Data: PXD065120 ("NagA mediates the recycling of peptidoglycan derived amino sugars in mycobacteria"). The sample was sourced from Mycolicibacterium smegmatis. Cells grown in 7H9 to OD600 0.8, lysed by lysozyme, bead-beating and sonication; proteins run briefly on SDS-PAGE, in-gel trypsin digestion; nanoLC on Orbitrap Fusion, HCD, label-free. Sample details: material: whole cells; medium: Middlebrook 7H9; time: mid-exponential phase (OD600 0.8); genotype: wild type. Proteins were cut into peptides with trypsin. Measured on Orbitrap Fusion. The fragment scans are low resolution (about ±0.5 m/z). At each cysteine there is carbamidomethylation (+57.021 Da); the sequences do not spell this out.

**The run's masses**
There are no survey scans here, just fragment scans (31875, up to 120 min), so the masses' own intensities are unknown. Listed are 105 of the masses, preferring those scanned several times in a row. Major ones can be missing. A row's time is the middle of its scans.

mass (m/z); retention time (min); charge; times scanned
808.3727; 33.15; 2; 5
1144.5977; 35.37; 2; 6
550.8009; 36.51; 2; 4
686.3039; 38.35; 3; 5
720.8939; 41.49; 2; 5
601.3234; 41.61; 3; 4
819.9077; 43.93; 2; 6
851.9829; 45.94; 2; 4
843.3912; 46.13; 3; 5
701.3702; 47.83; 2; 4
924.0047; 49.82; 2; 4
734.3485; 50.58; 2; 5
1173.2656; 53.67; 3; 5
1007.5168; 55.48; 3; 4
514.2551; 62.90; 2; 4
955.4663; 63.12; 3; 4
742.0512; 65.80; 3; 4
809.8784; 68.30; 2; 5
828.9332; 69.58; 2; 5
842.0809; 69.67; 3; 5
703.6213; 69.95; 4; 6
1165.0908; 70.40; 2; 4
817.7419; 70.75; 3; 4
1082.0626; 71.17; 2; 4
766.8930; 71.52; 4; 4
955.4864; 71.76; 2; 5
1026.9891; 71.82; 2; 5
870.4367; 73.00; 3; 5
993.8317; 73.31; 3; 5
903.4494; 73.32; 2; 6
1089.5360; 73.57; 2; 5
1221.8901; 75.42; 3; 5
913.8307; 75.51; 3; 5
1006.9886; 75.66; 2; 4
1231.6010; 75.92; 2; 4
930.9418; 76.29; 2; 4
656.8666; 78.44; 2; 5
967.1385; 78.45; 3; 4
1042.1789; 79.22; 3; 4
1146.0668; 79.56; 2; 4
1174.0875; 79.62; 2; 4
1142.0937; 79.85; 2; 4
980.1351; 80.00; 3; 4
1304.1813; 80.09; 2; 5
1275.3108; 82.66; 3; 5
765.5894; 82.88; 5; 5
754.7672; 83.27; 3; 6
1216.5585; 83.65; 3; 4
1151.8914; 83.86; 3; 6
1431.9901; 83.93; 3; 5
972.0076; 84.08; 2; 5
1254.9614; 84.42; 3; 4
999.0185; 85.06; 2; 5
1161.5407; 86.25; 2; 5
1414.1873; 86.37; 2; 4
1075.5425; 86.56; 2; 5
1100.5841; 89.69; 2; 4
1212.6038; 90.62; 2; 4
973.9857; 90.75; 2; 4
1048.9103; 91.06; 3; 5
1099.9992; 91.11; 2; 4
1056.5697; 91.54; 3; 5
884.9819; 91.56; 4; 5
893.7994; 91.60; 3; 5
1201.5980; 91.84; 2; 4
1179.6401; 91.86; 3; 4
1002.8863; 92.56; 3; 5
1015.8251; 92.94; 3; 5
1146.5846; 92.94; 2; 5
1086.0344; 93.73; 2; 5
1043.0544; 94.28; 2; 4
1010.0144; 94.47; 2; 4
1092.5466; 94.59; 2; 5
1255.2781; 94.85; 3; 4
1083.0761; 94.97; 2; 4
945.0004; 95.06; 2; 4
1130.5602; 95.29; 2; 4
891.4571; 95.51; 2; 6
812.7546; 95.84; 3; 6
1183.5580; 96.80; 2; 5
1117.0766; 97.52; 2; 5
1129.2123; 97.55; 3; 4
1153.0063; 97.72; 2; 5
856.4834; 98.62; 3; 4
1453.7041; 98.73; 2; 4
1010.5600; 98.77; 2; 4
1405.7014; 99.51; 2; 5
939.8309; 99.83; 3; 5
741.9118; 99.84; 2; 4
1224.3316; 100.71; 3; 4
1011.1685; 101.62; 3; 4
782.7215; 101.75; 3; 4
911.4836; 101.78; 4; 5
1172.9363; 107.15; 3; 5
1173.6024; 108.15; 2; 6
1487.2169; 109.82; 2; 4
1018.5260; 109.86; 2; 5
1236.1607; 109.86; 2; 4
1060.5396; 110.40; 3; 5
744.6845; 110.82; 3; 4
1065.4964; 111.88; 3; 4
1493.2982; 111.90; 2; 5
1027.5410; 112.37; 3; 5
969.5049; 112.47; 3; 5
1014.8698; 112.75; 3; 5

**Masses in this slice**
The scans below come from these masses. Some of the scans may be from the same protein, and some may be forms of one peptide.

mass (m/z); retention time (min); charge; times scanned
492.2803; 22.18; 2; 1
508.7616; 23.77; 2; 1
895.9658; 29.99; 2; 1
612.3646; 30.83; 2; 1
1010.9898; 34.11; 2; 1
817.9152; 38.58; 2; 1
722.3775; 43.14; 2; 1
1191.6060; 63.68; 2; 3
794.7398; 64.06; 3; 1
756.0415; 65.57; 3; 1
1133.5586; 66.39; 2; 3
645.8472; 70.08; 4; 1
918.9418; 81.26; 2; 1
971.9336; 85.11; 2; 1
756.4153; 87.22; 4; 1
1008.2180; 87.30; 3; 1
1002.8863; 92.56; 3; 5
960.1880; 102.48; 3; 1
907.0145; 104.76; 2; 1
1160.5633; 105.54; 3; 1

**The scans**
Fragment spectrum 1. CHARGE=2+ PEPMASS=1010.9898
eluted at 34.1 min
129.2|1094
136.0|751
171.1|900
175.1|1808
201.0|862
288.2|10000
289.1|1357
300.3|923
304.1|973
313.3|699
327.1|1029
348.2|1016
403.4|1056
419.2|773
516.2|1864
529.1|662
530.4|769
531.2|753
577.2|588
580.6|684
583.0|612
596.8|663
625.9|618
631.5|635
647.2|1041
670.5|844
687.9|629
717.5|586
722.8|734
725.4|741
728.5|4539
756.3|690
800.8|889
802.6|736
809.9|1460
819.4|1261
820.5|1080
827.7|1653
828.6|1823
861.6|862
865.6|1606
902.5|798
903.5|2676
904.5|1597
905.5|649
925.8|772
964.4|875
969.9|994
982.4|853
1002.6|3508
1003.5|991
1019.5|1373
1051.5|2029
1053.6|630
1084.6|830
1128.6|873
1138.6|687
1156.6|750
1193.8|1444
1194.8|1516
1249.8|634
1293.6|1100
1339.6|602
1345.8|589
Ions assigned: 175.1: y1 +R; 288.2: y2 +I; 403.4: y3 +D; 516.2: y4 +I; 631.5: y5 +D; 728.5: y6 +P; 865.6: y7 +H; 1002.6: y8 +H; 687.9: y11++ +EKD; 861.6: y14++ +FAE; 171.1: b2 +VA; 300.3: b3 +E; 647.2: b6 +FAE; 1019.5: b9 +EKD; 1156.6: b10 +H; 1293.6: b11 +H; 809.9: b14++ +PDI; 1138.6: b10-H2O; 419.2: a4; 1128.6: a10; 1003.5: y8 isotope
Peptide: VAEFAEEKDHHPDIDIR, firm, 99%
Protein: Putative pterin-4-alpha-carbinolamine dehydratase (MSMEG_5150, A0R2K7)

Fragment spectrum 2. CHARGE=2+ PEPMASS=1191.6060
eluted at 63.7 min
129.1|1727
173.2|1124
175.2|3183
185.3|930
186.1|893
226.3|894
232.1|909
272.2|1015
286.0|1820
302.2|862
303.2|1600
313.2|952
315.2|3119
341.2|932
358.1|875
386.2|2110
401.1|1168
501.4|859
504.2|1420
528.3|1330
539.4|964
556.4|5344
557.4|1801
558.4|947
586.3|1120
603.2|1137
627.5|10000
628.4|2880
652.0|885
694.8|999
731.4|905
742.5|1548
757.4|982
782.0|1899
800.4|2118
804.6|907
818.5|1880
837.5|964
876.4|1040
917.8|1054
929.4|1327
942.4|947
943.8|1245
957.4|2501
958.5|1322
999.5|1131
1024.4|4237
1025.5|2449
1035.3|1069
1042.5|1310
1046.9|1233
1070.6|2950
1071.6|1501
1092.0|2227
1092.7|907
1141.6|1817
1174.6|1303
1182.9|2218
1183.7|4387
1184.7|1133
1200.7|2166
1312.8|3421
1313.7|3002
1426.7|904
Ions assigned: 175.2: y1 +R; 232.1: y2 +G; 303.2: y3 +A; 556.4: y6 +PGV; 627.5: y7 +A; 742.5: y8 +D; 1183.7: y12; 1312.8: y13 +E; 782.0: y15++ +HL; 917.8: y18++ +AAE; 315.2: b3 +TVN; 386.2: b4 +A; 957.4: b9; 539.4: y6-NH3; 173.2: a2; 929.4: a9; 1070.6: b10 or y11; 1182.9: prec-H2O++; 557.4: y6 isotope; 628.4: y7 isotope; 958.5: b9 isotope; 1184.7: y12 isotope; 1313.7: y13 isotope
Peptide: TVNAYAAEHLEIQTVDAPGVAGR, firm, 99%
Protein: Histidinol dehydrogenase (hisD, A0QX81)

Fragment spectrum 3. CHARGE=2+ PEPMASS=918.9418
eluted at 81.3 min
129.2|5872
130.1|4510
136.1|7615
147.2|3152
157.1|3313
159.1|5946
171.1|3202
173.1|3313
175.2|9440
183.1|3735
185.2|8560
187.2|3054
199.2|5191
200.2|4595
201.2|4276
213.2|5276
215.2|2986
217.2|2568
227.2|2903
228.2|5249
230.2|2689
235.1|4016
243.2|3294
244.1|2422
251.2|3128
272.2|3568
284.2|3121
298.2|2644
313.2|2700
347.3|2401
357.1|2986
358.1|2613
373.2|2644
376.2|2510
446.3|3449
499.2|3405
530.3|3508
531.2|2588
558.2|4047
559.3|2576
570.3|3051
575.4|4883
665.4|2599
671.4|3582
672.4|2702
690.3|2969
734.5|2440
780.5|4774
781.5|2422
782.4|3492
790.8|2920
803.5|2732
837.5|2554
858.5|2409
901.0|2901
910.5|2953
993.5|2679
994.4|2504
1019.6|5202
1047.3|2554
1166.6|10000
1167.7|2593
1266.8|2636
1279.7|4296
Ions assigned: 175.2: y1 +R; 446.3: y4 +LGT; 575.4: y5 +E; 690.3: y6 +D; 803.5: y7 +I; 1019.6: y9 +SE; 1166.6: y10 +F; 1279.7: y11 +L; 837.5: y15++; 235.1: b2 +YA; 558.2: b5 +ADH; 671.4: b6 +L; 157.1: y1-H2O; 217.2: b2-H2O; 530.3: a5; 1167.7: y10 isotope
Peptide: YAADHLFSEIDELGTR, firm, 99%
Protein: Saccharopine dehydrogenase (MSMEI_6145, I7FMN3)

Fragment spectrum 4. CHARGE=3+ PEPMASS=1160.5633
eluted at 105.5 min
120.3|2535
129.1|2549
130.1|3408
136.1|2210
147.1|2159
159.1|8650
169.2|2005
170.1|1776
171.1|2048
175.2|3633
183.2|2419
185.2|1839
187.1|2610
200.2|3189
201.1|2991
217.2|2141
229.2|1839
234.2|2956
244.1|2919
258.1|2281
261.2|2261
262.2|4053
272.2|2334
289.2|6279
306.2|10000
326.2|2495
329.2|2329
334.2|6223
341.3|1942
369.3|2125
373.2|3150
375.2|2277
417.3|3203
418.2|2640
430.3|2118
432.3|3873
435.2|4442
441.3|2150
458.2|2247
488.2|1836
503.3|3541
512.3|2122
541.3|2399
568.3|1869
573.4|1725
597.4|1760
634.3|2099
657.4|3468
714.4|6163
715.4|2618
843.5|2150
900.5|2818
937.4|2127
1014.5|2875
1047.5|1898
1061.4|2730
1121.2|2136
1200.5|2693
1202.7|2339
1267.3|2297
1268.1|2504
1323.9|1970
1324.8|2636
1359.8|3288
Ions assigned: 147.1: y1 +K; 262.2: y2 +D; 375.2: y3 +L; 432.3: y4 +G; 503.3: y5 +A; 657.4: y7 +PG; 329.2: y7++; 714.4: y8 +G; 900.5: y10 +GE; 1014.5: y11 +N; 1200.5: y13 +SV; 1121.2: y23++; 1202.7: y24++ +Y; 1267.3: y25++ +E; 1323.9: y26++ +L; 334.2: b2 +WF; 435.2: b3 +T; 634.3: b5 +AQ; 129.1: y1-H2O; 130.1: y1-NH3; 244.1: y2-H2O; 417.3: b3-H2O; 488.2: b4-H2O; 306.2: a2; 843.5: y18++ or y9; 136.1: Y immonium; 159.1: W immonium; 715.4: y8 isotope
Peptide: WFTAQEALEYGFVDHIITSASVNGEGPGAGLDK, firm, 99%
Protein: ATP-dependent Clp protease proteolytic subunit (clpP, A0R198)

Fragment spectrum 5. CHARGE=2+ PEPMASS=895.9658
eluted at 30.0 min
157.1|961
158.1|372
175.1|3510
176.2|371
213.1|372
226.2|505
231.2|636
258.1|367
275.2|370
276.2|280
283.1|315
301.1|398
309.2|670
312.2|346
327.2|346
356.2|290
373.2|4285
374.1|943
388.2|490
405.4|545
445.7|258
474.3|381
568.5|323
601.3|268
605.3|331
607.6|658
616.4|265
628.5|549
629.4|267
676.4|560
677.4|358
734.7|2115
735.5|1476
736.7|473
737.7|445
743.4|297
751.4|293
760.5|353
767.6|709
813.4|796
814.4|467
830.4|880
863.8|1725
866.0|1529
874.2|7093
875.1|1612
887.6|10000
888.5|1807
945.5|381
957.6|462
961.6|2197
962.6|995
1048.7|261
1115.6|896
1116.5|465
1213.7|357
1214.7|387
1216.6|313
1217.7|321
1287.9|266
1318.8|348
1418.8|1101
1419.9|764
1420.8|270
Ions assigned: 175.1: y1 +R; 405.4: y3 +TE; 605.3: y5 +TV; 830.4: y8 +PGA; 1216.6: y12; 1418.8: y14 +TT; 767.6: y15++ +D; 258.1: b2 +RT; 373.2: b3 +D; 474.3: b4 +T; 961.6: b9; 157.1: y1-H2O; 388.2: y3-NH3; 813.4: y8-NH3; 356.2: b3-NH3; 760.5: b7-NH3; 1115.6: y11 or b11; 374.1: b3 isotope; 814.4: y8-NH3 isotope; 962.6: b9 isotope; 1419.9: y14 isotope
Peptide: RTDTTTTLAPGATVTER, firm, 99%
Protein: Histidinol dehydrogenase (hisD, A0QX81)

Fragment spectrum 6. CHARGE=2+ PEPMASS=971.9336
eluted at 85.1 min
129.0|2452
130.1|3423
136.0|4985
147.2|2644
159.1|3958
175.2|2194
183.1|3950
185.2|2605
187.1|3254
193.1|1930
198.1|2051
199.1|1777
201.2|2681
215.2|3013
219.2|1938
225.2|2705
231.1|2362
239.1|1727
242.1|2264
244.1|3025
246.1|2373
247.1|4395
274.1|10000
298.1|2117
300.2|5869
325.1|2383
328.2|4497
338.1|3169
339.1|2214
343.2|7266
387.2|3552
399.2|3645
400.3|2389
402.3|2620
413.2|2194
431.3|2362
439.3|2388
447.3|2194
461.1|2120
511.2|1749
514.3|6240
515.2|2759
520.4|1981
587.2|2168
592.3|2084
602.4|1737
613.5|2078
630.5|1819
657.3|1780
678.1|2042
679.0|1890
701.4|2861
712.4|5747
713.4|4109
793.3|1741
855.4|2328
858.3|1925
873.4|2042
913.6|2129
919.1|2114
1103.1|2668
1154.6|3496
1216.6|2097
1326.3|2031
Ions assigned: 175.2: y1 +R; 613.5: y11++; 215.2: b2 +DV; 343.2: b4 +AG; 402.3: y3-NH3; 325.1: b4-H2O; 187.1: a2; 587.2: b6 or y5
Peptide: DVAGEDMESGDLHAPPFR, tentative, 60% or SWLSQWSYDDANGDAVK with an M+1 precursor, speculative, 10%
Protein: Putative ESX-1 scaffolding and assembly protein SaeC (saeC, A0QNH6), if the peptide is right

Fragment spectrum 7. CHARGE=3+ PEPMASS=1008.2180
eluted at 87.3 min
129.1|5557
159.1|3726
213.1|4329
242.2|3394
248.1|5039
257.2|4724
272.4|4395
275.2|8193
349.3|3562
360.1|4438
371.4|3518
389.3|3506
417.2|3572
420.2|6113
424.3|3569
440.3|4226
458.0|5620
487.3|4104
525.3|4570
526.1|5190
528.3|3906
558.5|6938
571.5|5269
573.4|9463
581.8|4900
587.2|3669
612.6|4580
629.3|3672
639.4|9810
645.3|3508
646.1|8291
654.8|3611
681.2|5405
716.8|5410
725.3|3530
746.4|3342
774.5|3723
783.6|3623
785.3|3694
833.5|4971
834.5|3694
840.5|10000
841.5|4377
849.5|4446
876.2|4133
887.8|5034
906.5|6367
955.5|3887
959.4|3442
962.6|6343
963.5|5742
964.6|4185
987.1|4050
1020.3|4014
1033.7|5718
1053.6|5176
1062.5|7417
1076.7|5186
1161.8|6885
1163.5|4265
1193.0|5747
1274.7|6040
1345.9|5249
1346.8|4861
Ions assigned: 275.2: y2 +KK; 487.3: y4 +VI; 558.5: y5 +A; 833.5: y7 +QF; 962.6: y8 +E; 1033.7: y9 +A; 1161.8: y10 +Q; 1274.7: y11 +I; 1345.9: y12 +A; 1193.0: y24++; 639.4: b5; 849.5: b7 +PL; 906.5: b8 +G; 1062.5: b10 +GV; 725.3: b15++; 129.1: y1-H2O; 1346.8: y12 isotope
Peptide: ILM(+15.99)HQPLGGVTGSAADIAIQAEQFAVIKK, firm, 99%
Protein: ATP-dependent Clp protease proteolytic subunit (clpP, A0R198)

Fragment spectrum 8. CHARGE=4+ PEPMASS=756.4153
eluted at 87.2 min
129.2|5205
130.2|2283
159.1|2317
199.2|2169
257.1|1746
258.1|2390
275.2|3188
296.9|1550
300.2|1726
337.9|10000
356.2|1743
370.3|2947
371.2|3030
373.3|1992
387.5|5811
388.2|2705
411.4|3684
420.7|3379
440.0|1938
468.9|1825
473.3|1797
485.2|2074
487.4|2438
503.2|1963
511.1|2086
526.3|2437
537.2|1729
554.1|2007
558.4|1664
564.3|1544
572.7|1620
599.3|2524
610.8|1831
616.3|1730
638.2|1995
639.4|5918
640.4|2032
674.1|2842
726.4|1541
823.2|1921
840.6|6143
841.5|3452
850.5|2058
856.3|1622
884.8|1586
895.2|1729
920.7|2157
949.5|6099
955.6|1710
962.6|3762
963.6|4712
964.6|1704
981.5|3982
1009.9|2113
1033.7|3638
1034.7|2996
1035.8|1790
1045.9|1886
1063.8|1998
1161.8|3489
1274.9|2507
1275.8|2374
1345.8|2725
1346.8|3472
The same neutral mass as scan 7, at another charge and at about the same time. Recurring here: scan 7's y2, y4, y5, y8, y9, y10, y11 and y12.
Ions assigned: 275.2: y2 +KK; 487.4: y4 +VI; 558.4: y5 +A; 962.6: y8 +EQF; 1033.7: y9 +A; 1161.8: y10 +Q; 1274.9: y11 +I; 1345.8: y12 +A; 823.2: y15++ +ADI; 981.5: y19++; 639.4: b5; 963.6: b9; 610.8: b12++ +VTG; 129.2: y1-H2O; 370.3: y3-H2O; 356.2: b3-H2O; 199.2: a2; 640.4: b5 isotope; 964.6: b9 isotope; 1034.7: y9 isotope; 1275.8: y11 isotope
Peptide: ILM(+15.99)HQPLGGVTGSAADIAIQAEQFAVIKK, firm, 99%
Protein: ATP-dependent Clp protease proteolytic subunit (clpP, A0R198)

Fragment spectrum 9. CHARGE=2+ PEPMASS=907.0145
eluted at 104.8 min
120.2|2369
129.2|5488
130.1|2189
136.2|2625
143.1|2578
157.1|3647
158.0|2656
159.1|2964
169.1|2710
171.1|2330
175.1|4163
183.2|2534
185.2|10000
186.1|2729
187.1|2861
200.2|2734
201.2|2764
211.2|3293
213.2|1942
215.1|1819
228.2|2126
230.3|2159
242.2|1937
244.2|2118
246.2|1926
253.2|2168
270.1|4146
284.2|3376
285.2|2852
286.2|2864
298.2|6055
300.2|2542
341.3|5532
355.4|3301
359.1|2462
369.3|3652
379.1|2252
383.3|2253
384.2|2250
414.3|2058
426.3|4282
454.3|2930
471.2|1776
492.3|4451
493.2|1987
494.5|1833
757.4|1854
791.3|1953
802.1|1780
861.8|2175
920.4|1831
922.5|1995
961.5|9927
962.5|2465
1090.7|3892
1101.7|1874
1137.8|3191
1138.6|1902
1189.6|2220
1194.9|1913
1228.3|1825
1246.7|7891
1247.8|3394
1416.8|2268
Ions assigned: 175.1: y1 +R; 246.2: y2 +A; 492.3: y4 +VF; 961.5: y9; 1090.7: y10 +E; 1189.6: y11 +V; 1246.7: y12 +G; 1416.8: y14 +GI; 185.2: b2 +LA; 298.2: b3 +L; 454.3: b5 +VG; 228.2: y2-H2O; 1101.7: b12-H2O; 270.1: a3; 369.3: a4; 426.3: a5; 157.1: a2 or y1-H2O; 120.2: F immonium; 493.2: y4 isotope; 962.5: y9 isotope; 1247.8: y12 isotope
Peptide: LALVGIGVEPGLSDVFAR, firm, 99%
Protein: Saccharopine dehydrogenase (MSMEI_6145, I7FMN3)

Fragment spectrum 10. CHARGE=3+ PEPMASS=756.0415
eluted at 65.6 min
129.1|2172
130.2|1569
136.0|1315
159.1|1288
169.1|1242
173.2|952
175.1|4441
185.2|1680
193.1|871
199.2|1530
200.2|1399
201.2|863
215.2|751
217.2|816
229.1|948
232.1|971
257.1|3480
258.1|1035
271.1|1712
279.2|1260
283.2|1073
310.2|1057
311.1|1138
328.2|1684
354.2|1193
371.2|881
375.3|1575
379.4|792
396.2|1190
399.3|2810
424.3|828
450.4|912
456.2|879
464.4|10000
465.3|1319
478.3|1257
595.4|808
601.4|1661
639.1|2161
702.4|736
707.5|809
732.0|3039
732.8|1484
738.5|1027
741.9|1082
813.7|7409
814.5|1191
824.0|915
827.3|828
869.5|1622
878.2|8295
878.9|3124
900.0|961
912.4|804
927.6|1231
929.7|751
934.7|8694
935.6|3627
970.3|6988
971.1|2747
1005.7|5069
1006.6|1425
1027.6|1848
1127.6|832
Ions assigned: 175.1: y1 +R; 375.3: y3 +TV; 601.4: y5 +PE; 379.4: y6++ +R; 927.6: y8 +GI; 464.4: y8++; 595.4: y10++ +FD; 639.1: y11++ +S; 732.0: y13++ +GE; 813.7: y14++ +Y; 878.2: y15++ +E; 934.7: y16++ +L; 970.3: y17++ +A; 1005.7: y18++ +A; 129.1: b2 +GA; 257.1: b3 +Q; 328.2: b4 +A; 399.3: b5 +A; 310.2: b4-H2O; 311.1: b4-NH3; 229.1: a3; 371.2: a5; 136.0: Y immonium
Peptide: GAQAALEYGESFDGIRPETVR, firm, 99%
Protein: Histidinol dehydrogenase (hisD, A0QX81)

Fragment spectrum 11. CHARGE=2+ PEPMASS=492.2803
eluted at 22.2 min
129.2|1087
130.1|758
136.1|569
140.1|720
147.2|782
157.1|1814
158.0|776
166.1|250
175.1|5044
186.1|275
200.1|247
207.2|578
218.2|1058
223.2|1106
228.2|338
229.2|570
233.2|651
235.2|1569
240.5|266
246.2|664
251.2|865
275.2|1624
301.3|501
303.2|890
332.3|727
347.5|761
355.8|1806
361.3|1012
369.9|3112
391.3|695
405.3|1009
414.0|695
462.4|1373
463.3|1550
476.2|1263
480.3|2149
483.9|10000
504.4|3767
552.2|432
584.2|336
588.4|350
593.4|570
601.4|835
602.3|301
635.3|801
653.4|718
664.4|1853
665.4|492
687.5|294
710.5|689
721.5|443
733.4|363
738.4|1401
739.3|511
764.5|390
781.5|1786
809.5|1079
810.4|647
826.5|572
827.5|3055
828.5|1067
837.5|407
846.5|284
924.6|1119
Ions assigned: 175.1: y1 +R; 246.2: y2 +A; 480.3: y4 +PH; 593.4: y5 +L; 664.4: y6 +A; 827.5: y7 +Y; 391.3: b3 +RYA; 504.4: b4 +L; 601.4: b5 +P; 738.4: b6 +H; 369.9: b6++; 809.5: b7 +A; 157.1: y1-H2O; 228.2: y2-H2O; 229.2: y2-NH3; 463.3: y4-NH3; 303.2: b2-NH3; 721.5: b6-NH3; 129.2: a1; 710.5: a6; 781.5: a7; 136.1: Y immonium; 602.3: b5 isotope; 665.4: y6 isotope; 739.3: b6 isotope; 828.5: y7 isotope
Peptide: RYALPHAR, firm, 99%
Protein: ATP-dependent Clp protease proteolytic subunit (clpP, A0R198)

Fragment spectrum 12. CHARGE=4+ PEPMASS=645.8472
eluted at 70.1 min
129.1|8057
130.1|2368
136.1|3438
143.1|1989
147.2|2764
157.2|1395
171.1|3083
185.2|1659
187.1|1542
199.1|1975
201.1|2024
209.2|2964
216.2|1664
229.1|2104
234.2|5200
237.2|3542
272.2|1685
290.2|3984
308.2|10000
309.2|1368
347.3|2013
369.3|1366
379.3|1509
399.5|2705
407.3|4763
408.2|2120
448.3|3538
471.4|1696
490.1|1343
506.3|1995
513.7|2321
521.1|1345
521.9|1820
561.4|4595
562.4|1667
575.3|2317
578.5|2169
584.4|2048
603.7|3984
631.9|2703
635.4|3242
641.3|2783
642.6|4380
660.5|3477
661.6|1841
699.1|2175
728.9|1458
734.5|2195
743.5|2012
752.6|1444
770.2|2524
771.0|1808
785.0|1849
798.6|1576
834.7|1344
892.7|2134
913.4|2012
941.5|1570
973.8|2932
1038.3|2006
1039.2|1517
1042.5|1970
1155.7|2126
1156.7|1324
Ions assigned: 147.2: y1 +K; 234.2: y2 +S; 347.3: y3 +L; 448.3: y4 +T; 561.4: y5 +I; 660.5: y6 +V; 399.5: y7++ +H; 941.5: y9 +SG; 471.4: y9++; 521.1: y10++ +V; 1155.7: y11 +D; 578.5: y11++; 642.6: y12++ +K; 699.1: y13++ +L; 734.5: y14++ +A; 770.2: y15++ +A; 834.7: y16++ +E; 973.8: y18++ +YD; 1038.3: y19++ +E; 171.1: b2 +GI; 308.2: b3 +H; 407.3: b4 +V; 506.3: b5 +V; 635.4: b6 +E; 913.4: b8 +YD; 1042.5: b9 +E; 521.9: b9++; 892.7: b17++; 129.1: y1-H2O; 216.2: y2-H2O; 290.2: b3-H2O; 143.1: a2; 379.3: a4; 136.1: Y immonium; 562.4: y5 isotope; 661.6: y6 isotope; 1156.7: y11 isotope
Peptide: GIHVVEYDEAALKDVSGHVITLSK, firm, 99%
Protein: Histidinol dehydrogenase (hisD, A0QX81)

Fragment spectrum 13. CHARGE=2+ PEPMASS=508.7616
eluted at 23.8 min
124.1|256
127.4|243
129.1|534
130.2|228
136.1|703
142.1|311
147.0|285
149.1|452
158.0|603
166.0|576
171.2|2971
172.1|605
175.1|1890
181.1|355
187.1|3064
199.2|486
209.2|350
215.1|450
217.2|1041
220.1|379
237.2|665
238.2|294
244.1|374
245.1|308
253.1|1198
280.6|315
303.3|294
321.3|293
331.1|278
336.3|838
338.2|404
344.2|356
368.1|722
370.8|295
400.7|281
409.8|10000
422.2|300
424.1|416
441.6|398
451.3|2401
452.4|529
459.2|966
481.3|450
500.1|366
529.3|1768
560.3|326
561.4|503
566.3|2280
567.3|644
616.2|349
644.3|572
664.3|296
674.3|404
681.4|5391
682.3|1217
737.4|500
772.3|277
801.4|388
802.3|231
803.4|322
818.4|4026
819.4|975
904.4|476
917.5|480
Ions assigned: 175.1: y1 +R; 338.2: y2 +Y; 681.4: y5 +DDL; 818.4: y6 +H; 409.8: y6++; 917.5: y7 +V; 459.2: y7++; 199.2: b2 +VV; 336.3: b3 +H; 321.3: y2-NH3; 664.3: y5-NH3; 801.4: y6-NH3; 181.1: b2-H2O; 171.2: a2; 217.2: b4-H2O++ or y3-H2O++; 451.3: y3 or b4; 566.3: y4 or b5; 136.1: Y immonium; 682.3: y5 isotope; 802.3: y6-NH3 isotope; 819.4: y6 isotope
Peptide: VVHDDLYR, firm, 99%
Protein: Sulfurtransferase (MSMEG_3238, A0QXB3)

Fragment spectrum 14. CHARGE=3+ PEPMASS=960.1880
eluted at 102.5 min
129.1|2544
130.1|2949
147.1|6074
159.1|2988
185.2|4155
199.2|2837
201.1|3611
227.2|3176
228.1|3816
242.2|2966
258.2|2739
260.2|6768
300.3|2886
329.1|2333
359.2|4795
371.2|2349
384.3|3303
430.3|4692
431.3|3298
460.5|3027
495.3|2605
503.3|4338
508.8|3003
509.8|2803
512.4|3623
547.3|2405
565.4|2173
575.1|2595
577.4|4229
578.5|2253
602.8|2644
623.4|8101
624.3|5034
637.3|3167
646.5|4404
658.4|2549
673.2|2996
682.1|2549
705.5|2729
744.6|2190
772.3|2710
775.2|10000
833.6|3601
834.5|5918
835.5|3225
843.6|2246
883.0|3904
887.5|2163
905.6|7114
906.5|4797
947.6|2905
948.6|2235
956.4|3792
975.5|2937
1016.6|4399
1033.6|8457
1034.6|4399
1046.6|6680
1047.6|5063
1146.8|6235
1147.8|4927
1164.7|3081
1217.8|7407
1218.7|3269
Ions assigned: 147.1: y1 +K; 260.2: y2 +I; 359.2: y3 +V; 430.3: y4 +A; 577.4: y5 +F; 705.5: y6 +Q; 834.5: y7 +E; 905.6: y8 +A; 1033.6: y9 +Q; 1146.8: y10 +I; 1217.8: y11 +A; 227.2: b2 +IL; 495.3: b4 +MH; 623.4: b5 +Q; 833.6: b7 +PL; 947.6: b9 +GG; 1046.6: b10 +V; 602.8: b12++ +TG; 646.5: b13++ +S; 682.1: b14++ +A; 775.2: b16++ +AD; 129.1: y1-H2O; 130.1: y1-NH3; 242.2: y2-H2O; 887.5: y8-H2O; 199.2: a2; 835.5: y7 isotope; 906.5: y8 isotope; 948.6: b9 isotope; 1034.6: y9 isotope; 1047.6: b10 isotope; 1147.8: y10 isotope; 1218.7: y11 isotope
Peptide: ILMHQPLGGVTGSAADIAIQAEQFAVIK, firm, 99%
Protein: ATP-dependent Clp protease proteolytic subunit (clpP, A0R198)

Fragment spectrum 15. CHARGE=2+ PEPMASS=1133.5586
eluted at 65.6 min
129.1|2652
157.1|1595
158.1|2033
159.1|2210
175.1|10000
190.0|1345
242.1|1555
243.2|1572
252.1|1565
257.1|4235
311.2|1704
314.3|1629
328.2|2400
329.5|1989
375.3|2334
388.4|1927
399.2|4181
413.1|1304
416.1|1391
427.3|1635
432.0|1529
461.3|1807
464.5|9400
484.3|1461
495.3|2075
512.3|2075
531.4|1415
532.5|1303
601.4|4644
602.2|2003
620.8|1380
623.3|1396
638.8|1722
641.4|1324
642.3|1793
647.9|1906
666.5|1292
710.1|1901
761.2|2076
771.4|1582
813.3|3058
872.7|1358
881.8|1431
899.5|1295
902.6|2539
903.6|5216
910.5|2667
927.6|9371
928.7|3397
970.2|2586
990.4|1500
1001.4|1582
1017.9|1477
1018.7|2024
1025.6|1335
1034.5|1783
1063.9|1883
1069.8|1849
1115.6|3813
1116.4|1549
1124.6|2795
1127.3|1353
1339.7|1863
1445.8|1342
Same neutral mass as scan 10, at another charge and at about the same time. Shared peaks include scan 10's b5, y1, y3, y5, y8, y11++, y14++ and y17++.
Ions assigned: 175.1: y1 +R; 375.3: y3 +TV; 601.4: y5 +PE; 927.6: y8 +GIR; 638.8: y11++ +SFD; 813.3: y14++ +YGE; 970.2: y17++ +ALE; 1069.8: y19++ +QA; 129.1: b2 +GA; 257.1: b3 +Q; 328.2: b4 +A; 399.2: b5 +A; 512.3: b6 +L; 641.4: b7 +E; 990.4: b10 +YGE; 1339.7: b13 +SFD; 157.1: y1-H2O; 158.1: y1-NH3; 910.5: y8-NH3; 1025.6: y9-NH3; 311.2: b4-NH3; 495.3: b6-NH3; 623.3: b7-H2O; 484.3: a6; 1124.6: prec-H2O++; 602.2: y5 isotope; 928.7: y8 isotope
Peptide: GAQAALEYGESFDGIRPETVR, firm, 99%
Protein: Histidinol dehydrogenase (hisD, A0QX81)

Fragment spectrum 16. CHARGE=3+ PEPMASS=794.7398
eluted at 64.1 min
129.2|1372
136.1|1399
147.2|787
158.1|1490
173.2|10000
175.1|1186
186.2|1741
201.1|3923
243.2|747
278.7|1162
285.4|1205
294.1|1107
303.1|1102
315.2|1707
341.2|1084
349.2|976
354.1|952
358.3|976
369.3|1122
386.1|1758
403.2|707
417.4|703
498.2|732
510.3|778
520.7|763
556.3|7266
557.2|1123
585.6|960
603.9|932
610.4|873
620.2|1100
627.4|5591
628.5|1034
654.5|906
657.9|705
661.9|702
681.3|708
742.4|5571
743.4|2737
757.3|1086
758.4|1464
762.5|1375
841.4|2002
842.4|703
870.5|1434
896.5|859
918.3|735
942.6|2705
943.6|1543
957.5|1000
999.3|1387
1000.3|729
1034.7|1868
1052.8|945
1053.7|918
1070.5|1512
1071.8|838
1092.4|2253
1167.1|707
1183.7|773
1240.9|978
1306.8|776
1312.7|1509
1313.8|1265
The same neutral mass as scan 2, at another charge and at about the same time. Recurring here: scan 2's b4, b9, y1, y3, y6, y7, y8 and y12.
Ions assigned: 175.1: y1 +R; 303.1: y3 +AG; 556.3: y6 +PGV; 278.7: y6++; 627.4: y7 +A; 742.4: y8 +D; 841.4: y9 +V; 942.6: y10 +T; 1183.7: y12 +IQ; 999.3: y19++; 1034.7: y20++ +A; 201.1: b2 +TV; 315.2: b3 +N; 386.1: b4 +A; 620.2: b6 +YA; 957.5: b9 +AEH; 610.4: y7-NH3; 762.5: b14-H2O++; 173.2: a2; 158.1: y1-NH3 or b3++; 1070.5: y11 or b10; 1312.7: y13 or b12; 136.1: Y immonium; 557.2: y6 isotope; 628.5: y7 isotope; 743.4: y8 isotope; 842.4: y9 isotope; 943.6: y10 isotope
Peptide: TVNAYAAEHLEIQTVDAPGVAGR, firm, 99%
Protein: Histidinol dehydrogenase (hisD, A0QX81)

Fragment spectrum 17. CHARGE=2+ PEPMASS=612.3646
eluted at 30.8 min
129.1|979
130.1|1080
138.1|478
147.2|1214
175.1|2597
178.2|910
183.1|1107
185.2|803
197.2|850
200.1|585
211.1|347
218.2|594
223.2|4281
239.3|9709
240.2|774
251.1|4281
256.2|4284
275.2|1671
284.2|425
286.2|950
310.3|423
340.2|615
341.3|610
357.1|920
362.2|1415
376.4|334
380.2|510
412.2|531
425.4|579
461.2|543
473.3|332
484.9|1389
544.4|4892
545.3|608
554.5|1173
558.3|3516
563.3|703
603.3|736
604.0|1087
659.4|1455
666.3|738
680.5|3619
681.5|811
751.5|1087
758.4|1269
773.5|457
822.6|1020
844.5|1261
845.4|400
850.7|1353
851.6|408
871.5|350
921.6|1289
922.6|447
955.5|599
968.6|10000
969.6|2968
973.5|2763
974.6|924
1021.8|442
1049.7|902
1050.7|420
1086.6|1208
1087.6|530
Ions assigned: 175.1: y1 +R; 473.3: y4 +VAQ; 544.4: y5 +A; 659.4: y6 +D; 758.4: y7 +V; 871.5: y8 +I; 968.6: y9 +P; 484.9: y9++; 256.2: b2 +VR; 680.5: b6; 751.5: b7 +A; 850.7: b8 +V; 921.6: b9 +A; 1049.7: b10 +Q; 286.2: y2-NH3; 357.1: y3-NH3; 239.3: b2-NH3; 603.3: prec-H2O++; 545.3: y5 isotope; 681.5: b6 isotope; 851.6: b8 isotope; 922.6: b9 isotope; 969.6: y9 isotope; 1050.7: b10 isotope
Peptide: VRPIVDAVAQR, firm, 99%
Protein: Histidinol dehydrogenase (hisD, A0QX81)

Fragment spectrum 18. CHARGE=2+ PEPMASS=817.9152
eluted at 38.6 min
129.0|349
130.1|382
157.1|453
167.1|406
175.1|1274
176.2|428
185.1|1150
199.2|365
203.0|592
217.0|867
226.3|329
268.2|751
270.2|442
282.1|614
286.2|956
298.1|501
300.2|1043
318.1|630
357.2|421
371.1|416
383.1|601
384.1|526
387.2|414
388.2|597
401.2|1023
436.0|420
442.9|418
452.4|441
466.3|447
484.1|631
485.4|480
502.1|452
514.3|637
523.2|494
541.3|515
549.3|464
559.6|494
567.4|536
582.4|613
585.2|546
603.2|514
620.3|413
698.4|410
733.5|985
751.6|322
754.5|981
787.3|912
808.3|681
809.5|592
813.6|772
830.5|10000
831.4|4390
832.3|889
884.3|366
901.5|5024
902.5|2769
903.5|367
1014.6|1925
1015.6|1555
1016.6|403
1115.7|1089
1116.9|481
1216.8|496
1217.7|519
Against scan 5, this peptide measures about 156.10 Da lighter. Shared peaks include scan 5's y1, y8 and y12. Shifted by that mass: scan 5's b3 to 217.0 (b2 here), b4 to 318.1 (b3 here).
Ions assigned: 175.1: y1 +R; 733.5: y7; 830.5: y8 +P; 901.5: y9 +A; 1014.6: y10 +L; 1115.7: y11 +T; 1216.8: y12 +T; 217.0: b2 +TD; 318.1: b3 +T; 902.5: b9; 157.1: y1-H2O; 286.2: y2-H2O; 387.2: y3-H2O; 388.2: y3-NH3; 199.2: b2-H2O; 300.2: b3-H2O; 401.2: b4-H2O; 603.2: b6-H2O; 787.3: b8-H2O; 831.4: y8 isotope; 903.5: b9 isotope; 1015.6: y10 isotope
Peptide: TDTTTTLAPGATVTER, firm, 99%
Protein: Histidinol dehydrogenase (hisD, A0QX81)

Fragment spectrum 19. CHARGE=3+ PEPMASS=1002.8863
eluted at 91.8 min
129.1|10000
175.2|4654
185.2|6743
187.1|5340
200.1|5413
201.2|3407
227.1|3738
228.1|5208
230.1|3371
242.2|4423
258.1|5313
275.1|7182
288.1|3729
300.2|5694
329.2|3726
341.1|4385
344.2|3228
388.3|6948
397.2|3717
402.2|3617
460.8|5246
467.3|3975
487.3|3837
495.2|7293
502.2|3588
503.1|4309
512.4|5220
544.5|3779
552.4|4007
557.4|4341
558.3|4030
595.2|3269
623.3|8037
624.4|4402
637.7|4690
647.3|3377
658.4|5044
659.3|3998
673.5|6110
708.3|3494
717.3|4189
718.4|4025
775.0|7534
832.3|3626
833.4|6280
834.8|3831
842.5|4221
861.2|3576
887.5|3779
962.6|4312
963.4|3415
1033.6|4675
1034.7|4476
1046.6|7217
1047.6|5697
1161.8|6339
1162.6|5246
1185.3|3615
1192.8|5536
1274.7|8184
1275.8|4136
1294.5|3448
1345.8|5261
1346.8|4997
Relative to scan 8, the neutral mass is about 16.00 Da lighter. Shared peaks include that scan's y2, y4, y8, y9, y10, y11 and y12. Moved by the same mass: that scan's b5 to 623.3.
Ions assigned: 275.1: y2 +KK; 388.3: y3 +I; 487.3: y4 +V; 962.6: y8; 1033.6: y9 +A; 1161.8: y10 +Q; 1274.7: y11 +I; 1345.8: y12 +A; 1192.8: y24++; 227.1: b2 +IL; 495.2: b4 +MH; 623.3: b5 +Q; 1046.6: b10; 717.3: b15++; 775.0: b16++ +D; 833.4: b7 or y7; 1047.6: b10 isotope; 1162.6: y10 isotope; 1275.8: y11 isotope; 1346.8: y12 isotope
Peptide: ILMHQPLGGVTGSAADIAIQAEQFAVIKK, firm, 99%
Protein: ATP-dependent Clp protease proteolytic subunit (clpP, A0R198)

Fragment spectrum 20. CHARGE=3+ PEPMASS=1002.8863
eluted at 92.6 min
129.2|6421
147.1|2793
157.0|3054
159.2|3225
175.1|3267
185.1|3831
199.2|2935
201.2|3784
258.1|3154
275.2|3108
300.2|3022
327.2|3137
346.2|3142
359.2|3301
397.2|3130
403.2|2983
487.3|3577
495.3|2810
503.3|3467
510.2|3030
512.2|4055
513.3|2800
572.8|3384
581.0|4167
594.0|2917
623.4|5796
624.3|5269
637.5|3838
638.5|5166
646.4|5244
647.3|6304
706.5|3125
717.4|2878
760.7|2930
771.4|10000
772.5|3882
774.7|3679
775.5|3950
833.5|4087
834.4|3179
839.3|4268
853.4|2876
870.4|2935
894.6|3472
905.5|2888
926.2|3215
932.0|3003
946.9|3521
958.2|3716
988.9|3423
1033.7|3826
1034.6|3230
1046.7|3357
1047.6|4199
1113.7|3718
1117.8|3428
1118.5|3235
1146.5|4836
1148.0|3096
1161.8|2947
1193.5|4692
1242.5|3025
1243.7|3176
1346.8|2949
Same precursor as scan 19. The peaks in common include that scan's b4, b5, b10, b15++, y2, y4, y9 and y10.
Ions assigned: 147.1: y1 +K; 275.2: y2 +K; 487.3: y4 +VI; 1033.7: y9; 1161.8: y10 +Q; 572.8: y16+++; 706.5: y21+++; 495.3: b4; 623.4: b5 +Q; 1046.7: b10; 646.4: b13++ +TGS; 717.4: b15++ +AA; 594.0: b12-H2O++; 199.2: a2; 833.5: y7 or b7
Peptide: ILMHQPLGGVTGSAADIAIQAEQFAVIKK, firm, 99%
Protein: ATP-dependent Clp protease proteolytic subunit (clpP, A0R198)

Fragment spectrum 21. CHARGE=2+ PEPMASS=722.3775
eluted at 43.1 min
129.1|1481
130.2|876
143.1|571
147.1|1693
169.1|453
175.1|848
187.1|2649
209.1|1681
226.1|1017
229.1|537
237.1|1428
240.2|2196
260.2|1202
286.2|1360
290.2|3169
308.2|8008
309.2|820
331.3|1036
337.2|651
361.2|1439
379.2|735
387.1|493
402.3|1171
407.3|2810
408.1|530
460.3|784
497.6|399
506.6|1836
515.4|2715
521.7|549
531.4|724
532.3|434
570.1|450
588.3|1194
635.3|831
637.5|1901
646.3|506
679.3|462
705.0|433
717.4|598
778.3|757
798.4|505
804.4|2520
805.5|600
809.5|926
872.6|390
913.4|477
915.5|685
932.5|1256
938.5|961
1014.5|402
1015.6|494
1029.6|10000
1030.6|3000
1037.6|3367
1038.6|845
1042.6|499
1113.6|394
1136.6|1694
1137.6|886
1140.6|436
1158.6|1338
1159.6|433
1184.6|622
Relative to scan 12, the neutral mass is about 1136.62 Da lighter. The peaks in common include that scan's b3, b4, b6, b8, b9 and y1.
Ions assigned: 147.1: y1 +K; 260.2: y2 +L; 331.3: y3 +A; 402.3: y4 +A; 531.4: y5 +E; 646.3: y6 +D; 809.5: y7 +Y; 938.5: y8 +E; 1037.6: y9 +V; 1136.6: y10 +V; 637.5: y11++ +H; 308.2: b3 +GIH; 407.3: b4 +V; 635.3: b6 +VE; 798.4: b7 +Y; 913.4: b8 +D; 1042.6: b9 +E; 1113.6: b10 +A; 1184.6: b11 +A; 129.1: y1-H2O; 290.2: b3-H2O; 143.1: a2; 379.2: a4; 1014.5: a9; 408.1: b4 isotope; 1038.6: y9 isotope; 1137.6: y10 isotope
Peptide: GIHVVEYDEAALK, firm, 99%
Protein: Histidinol dehydrogenase (hisD, A0QX81)

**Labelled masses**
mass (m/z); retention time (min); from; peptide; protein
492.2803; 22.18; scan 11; RYALPHAR; clpP
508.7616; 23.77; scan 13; VVHDDLYR; Sulfurtransferase (A0QXB3)
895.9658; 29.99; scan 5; RTDTTTTLAPGATVTER; hisD
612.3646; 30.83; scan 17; VRPIVDAVAQR; hisD
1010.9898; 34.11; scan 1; VAEFAEEKDHHPDIDIR; MSMEG_5150
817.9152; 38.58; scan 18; TDTTTTLAPGATVTER; hisD
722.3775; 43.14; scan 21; GIHVVEYDEAALK; hisD
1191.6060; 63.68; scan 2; TVNAYAAEHLEIQTVDAPGVAGR; hisD
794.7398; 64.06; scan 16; TVNAYAAEHLEIQTVDAPGVAGR; hisD
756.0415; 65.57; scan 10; GAQAALEYGESFDGIRPETVR; hisD
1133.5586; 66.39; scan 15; GAQAALEYGESFDGIRPETVR; hisD
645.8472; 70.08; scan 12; GIHVVEYDEAALKDVSGHVITLSK; hisD
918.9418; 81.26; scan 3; YAADHLFSEIDELGTR; Saccharopine dehydrogenase (I7FMN3)
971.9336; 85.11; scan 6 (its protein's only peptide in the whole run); DVAGEDMESGDLHAPPFR (uncertain); saeC, if the peptide is right (rests on one peptide)
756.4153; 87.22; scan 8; ILM(+15.99)HQPLGGVTGSAADIAIQAEQFAVIKK; clpP
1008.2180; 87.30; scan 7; ILM(+15.99)HQPLGGVTGSAADIAIQAEQFAVIKK; clpP
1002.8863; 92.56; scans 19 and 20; ILMHQPLGGVTGSAADIAIQAEQFAVIKK; clpP
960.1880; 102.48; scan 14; ILMHQPLGGVTGSAADIAIQAEQFAVIK; clpP
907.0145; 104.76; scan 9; LALVGIGVEPGLSDVFAR; Saccharopine dehydrogenase (I7FMN3)
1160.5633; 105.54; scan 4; WFTAQEALEYGFVDHIITSASVNGEGPGAGLDK; clpP

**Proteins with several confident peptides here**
- Scans 2, 5, 10, 12, 15, 16, 17, 18 and 21: 7 peptides of Histidinol dehydrogenase (hisD, A0QX81). These scans cover residues 42-73, 110-126, 335-357 and 405-428 of its 445 residues.
- Scans 3 and 9: 2 peptides of Saccharopine dehydrogenase (MSMEI_6145, I7FMN3). These scans cover residues 138-171 of its 405 residues.
- Scans 4, 7, 8, 11, 14, 19 and 20: 4 peptides of ATP-dependent Clp protease proteolytic subunit (clpP, A0R198). These scans cover residues 109-145 and 171-203 of its 203 residues.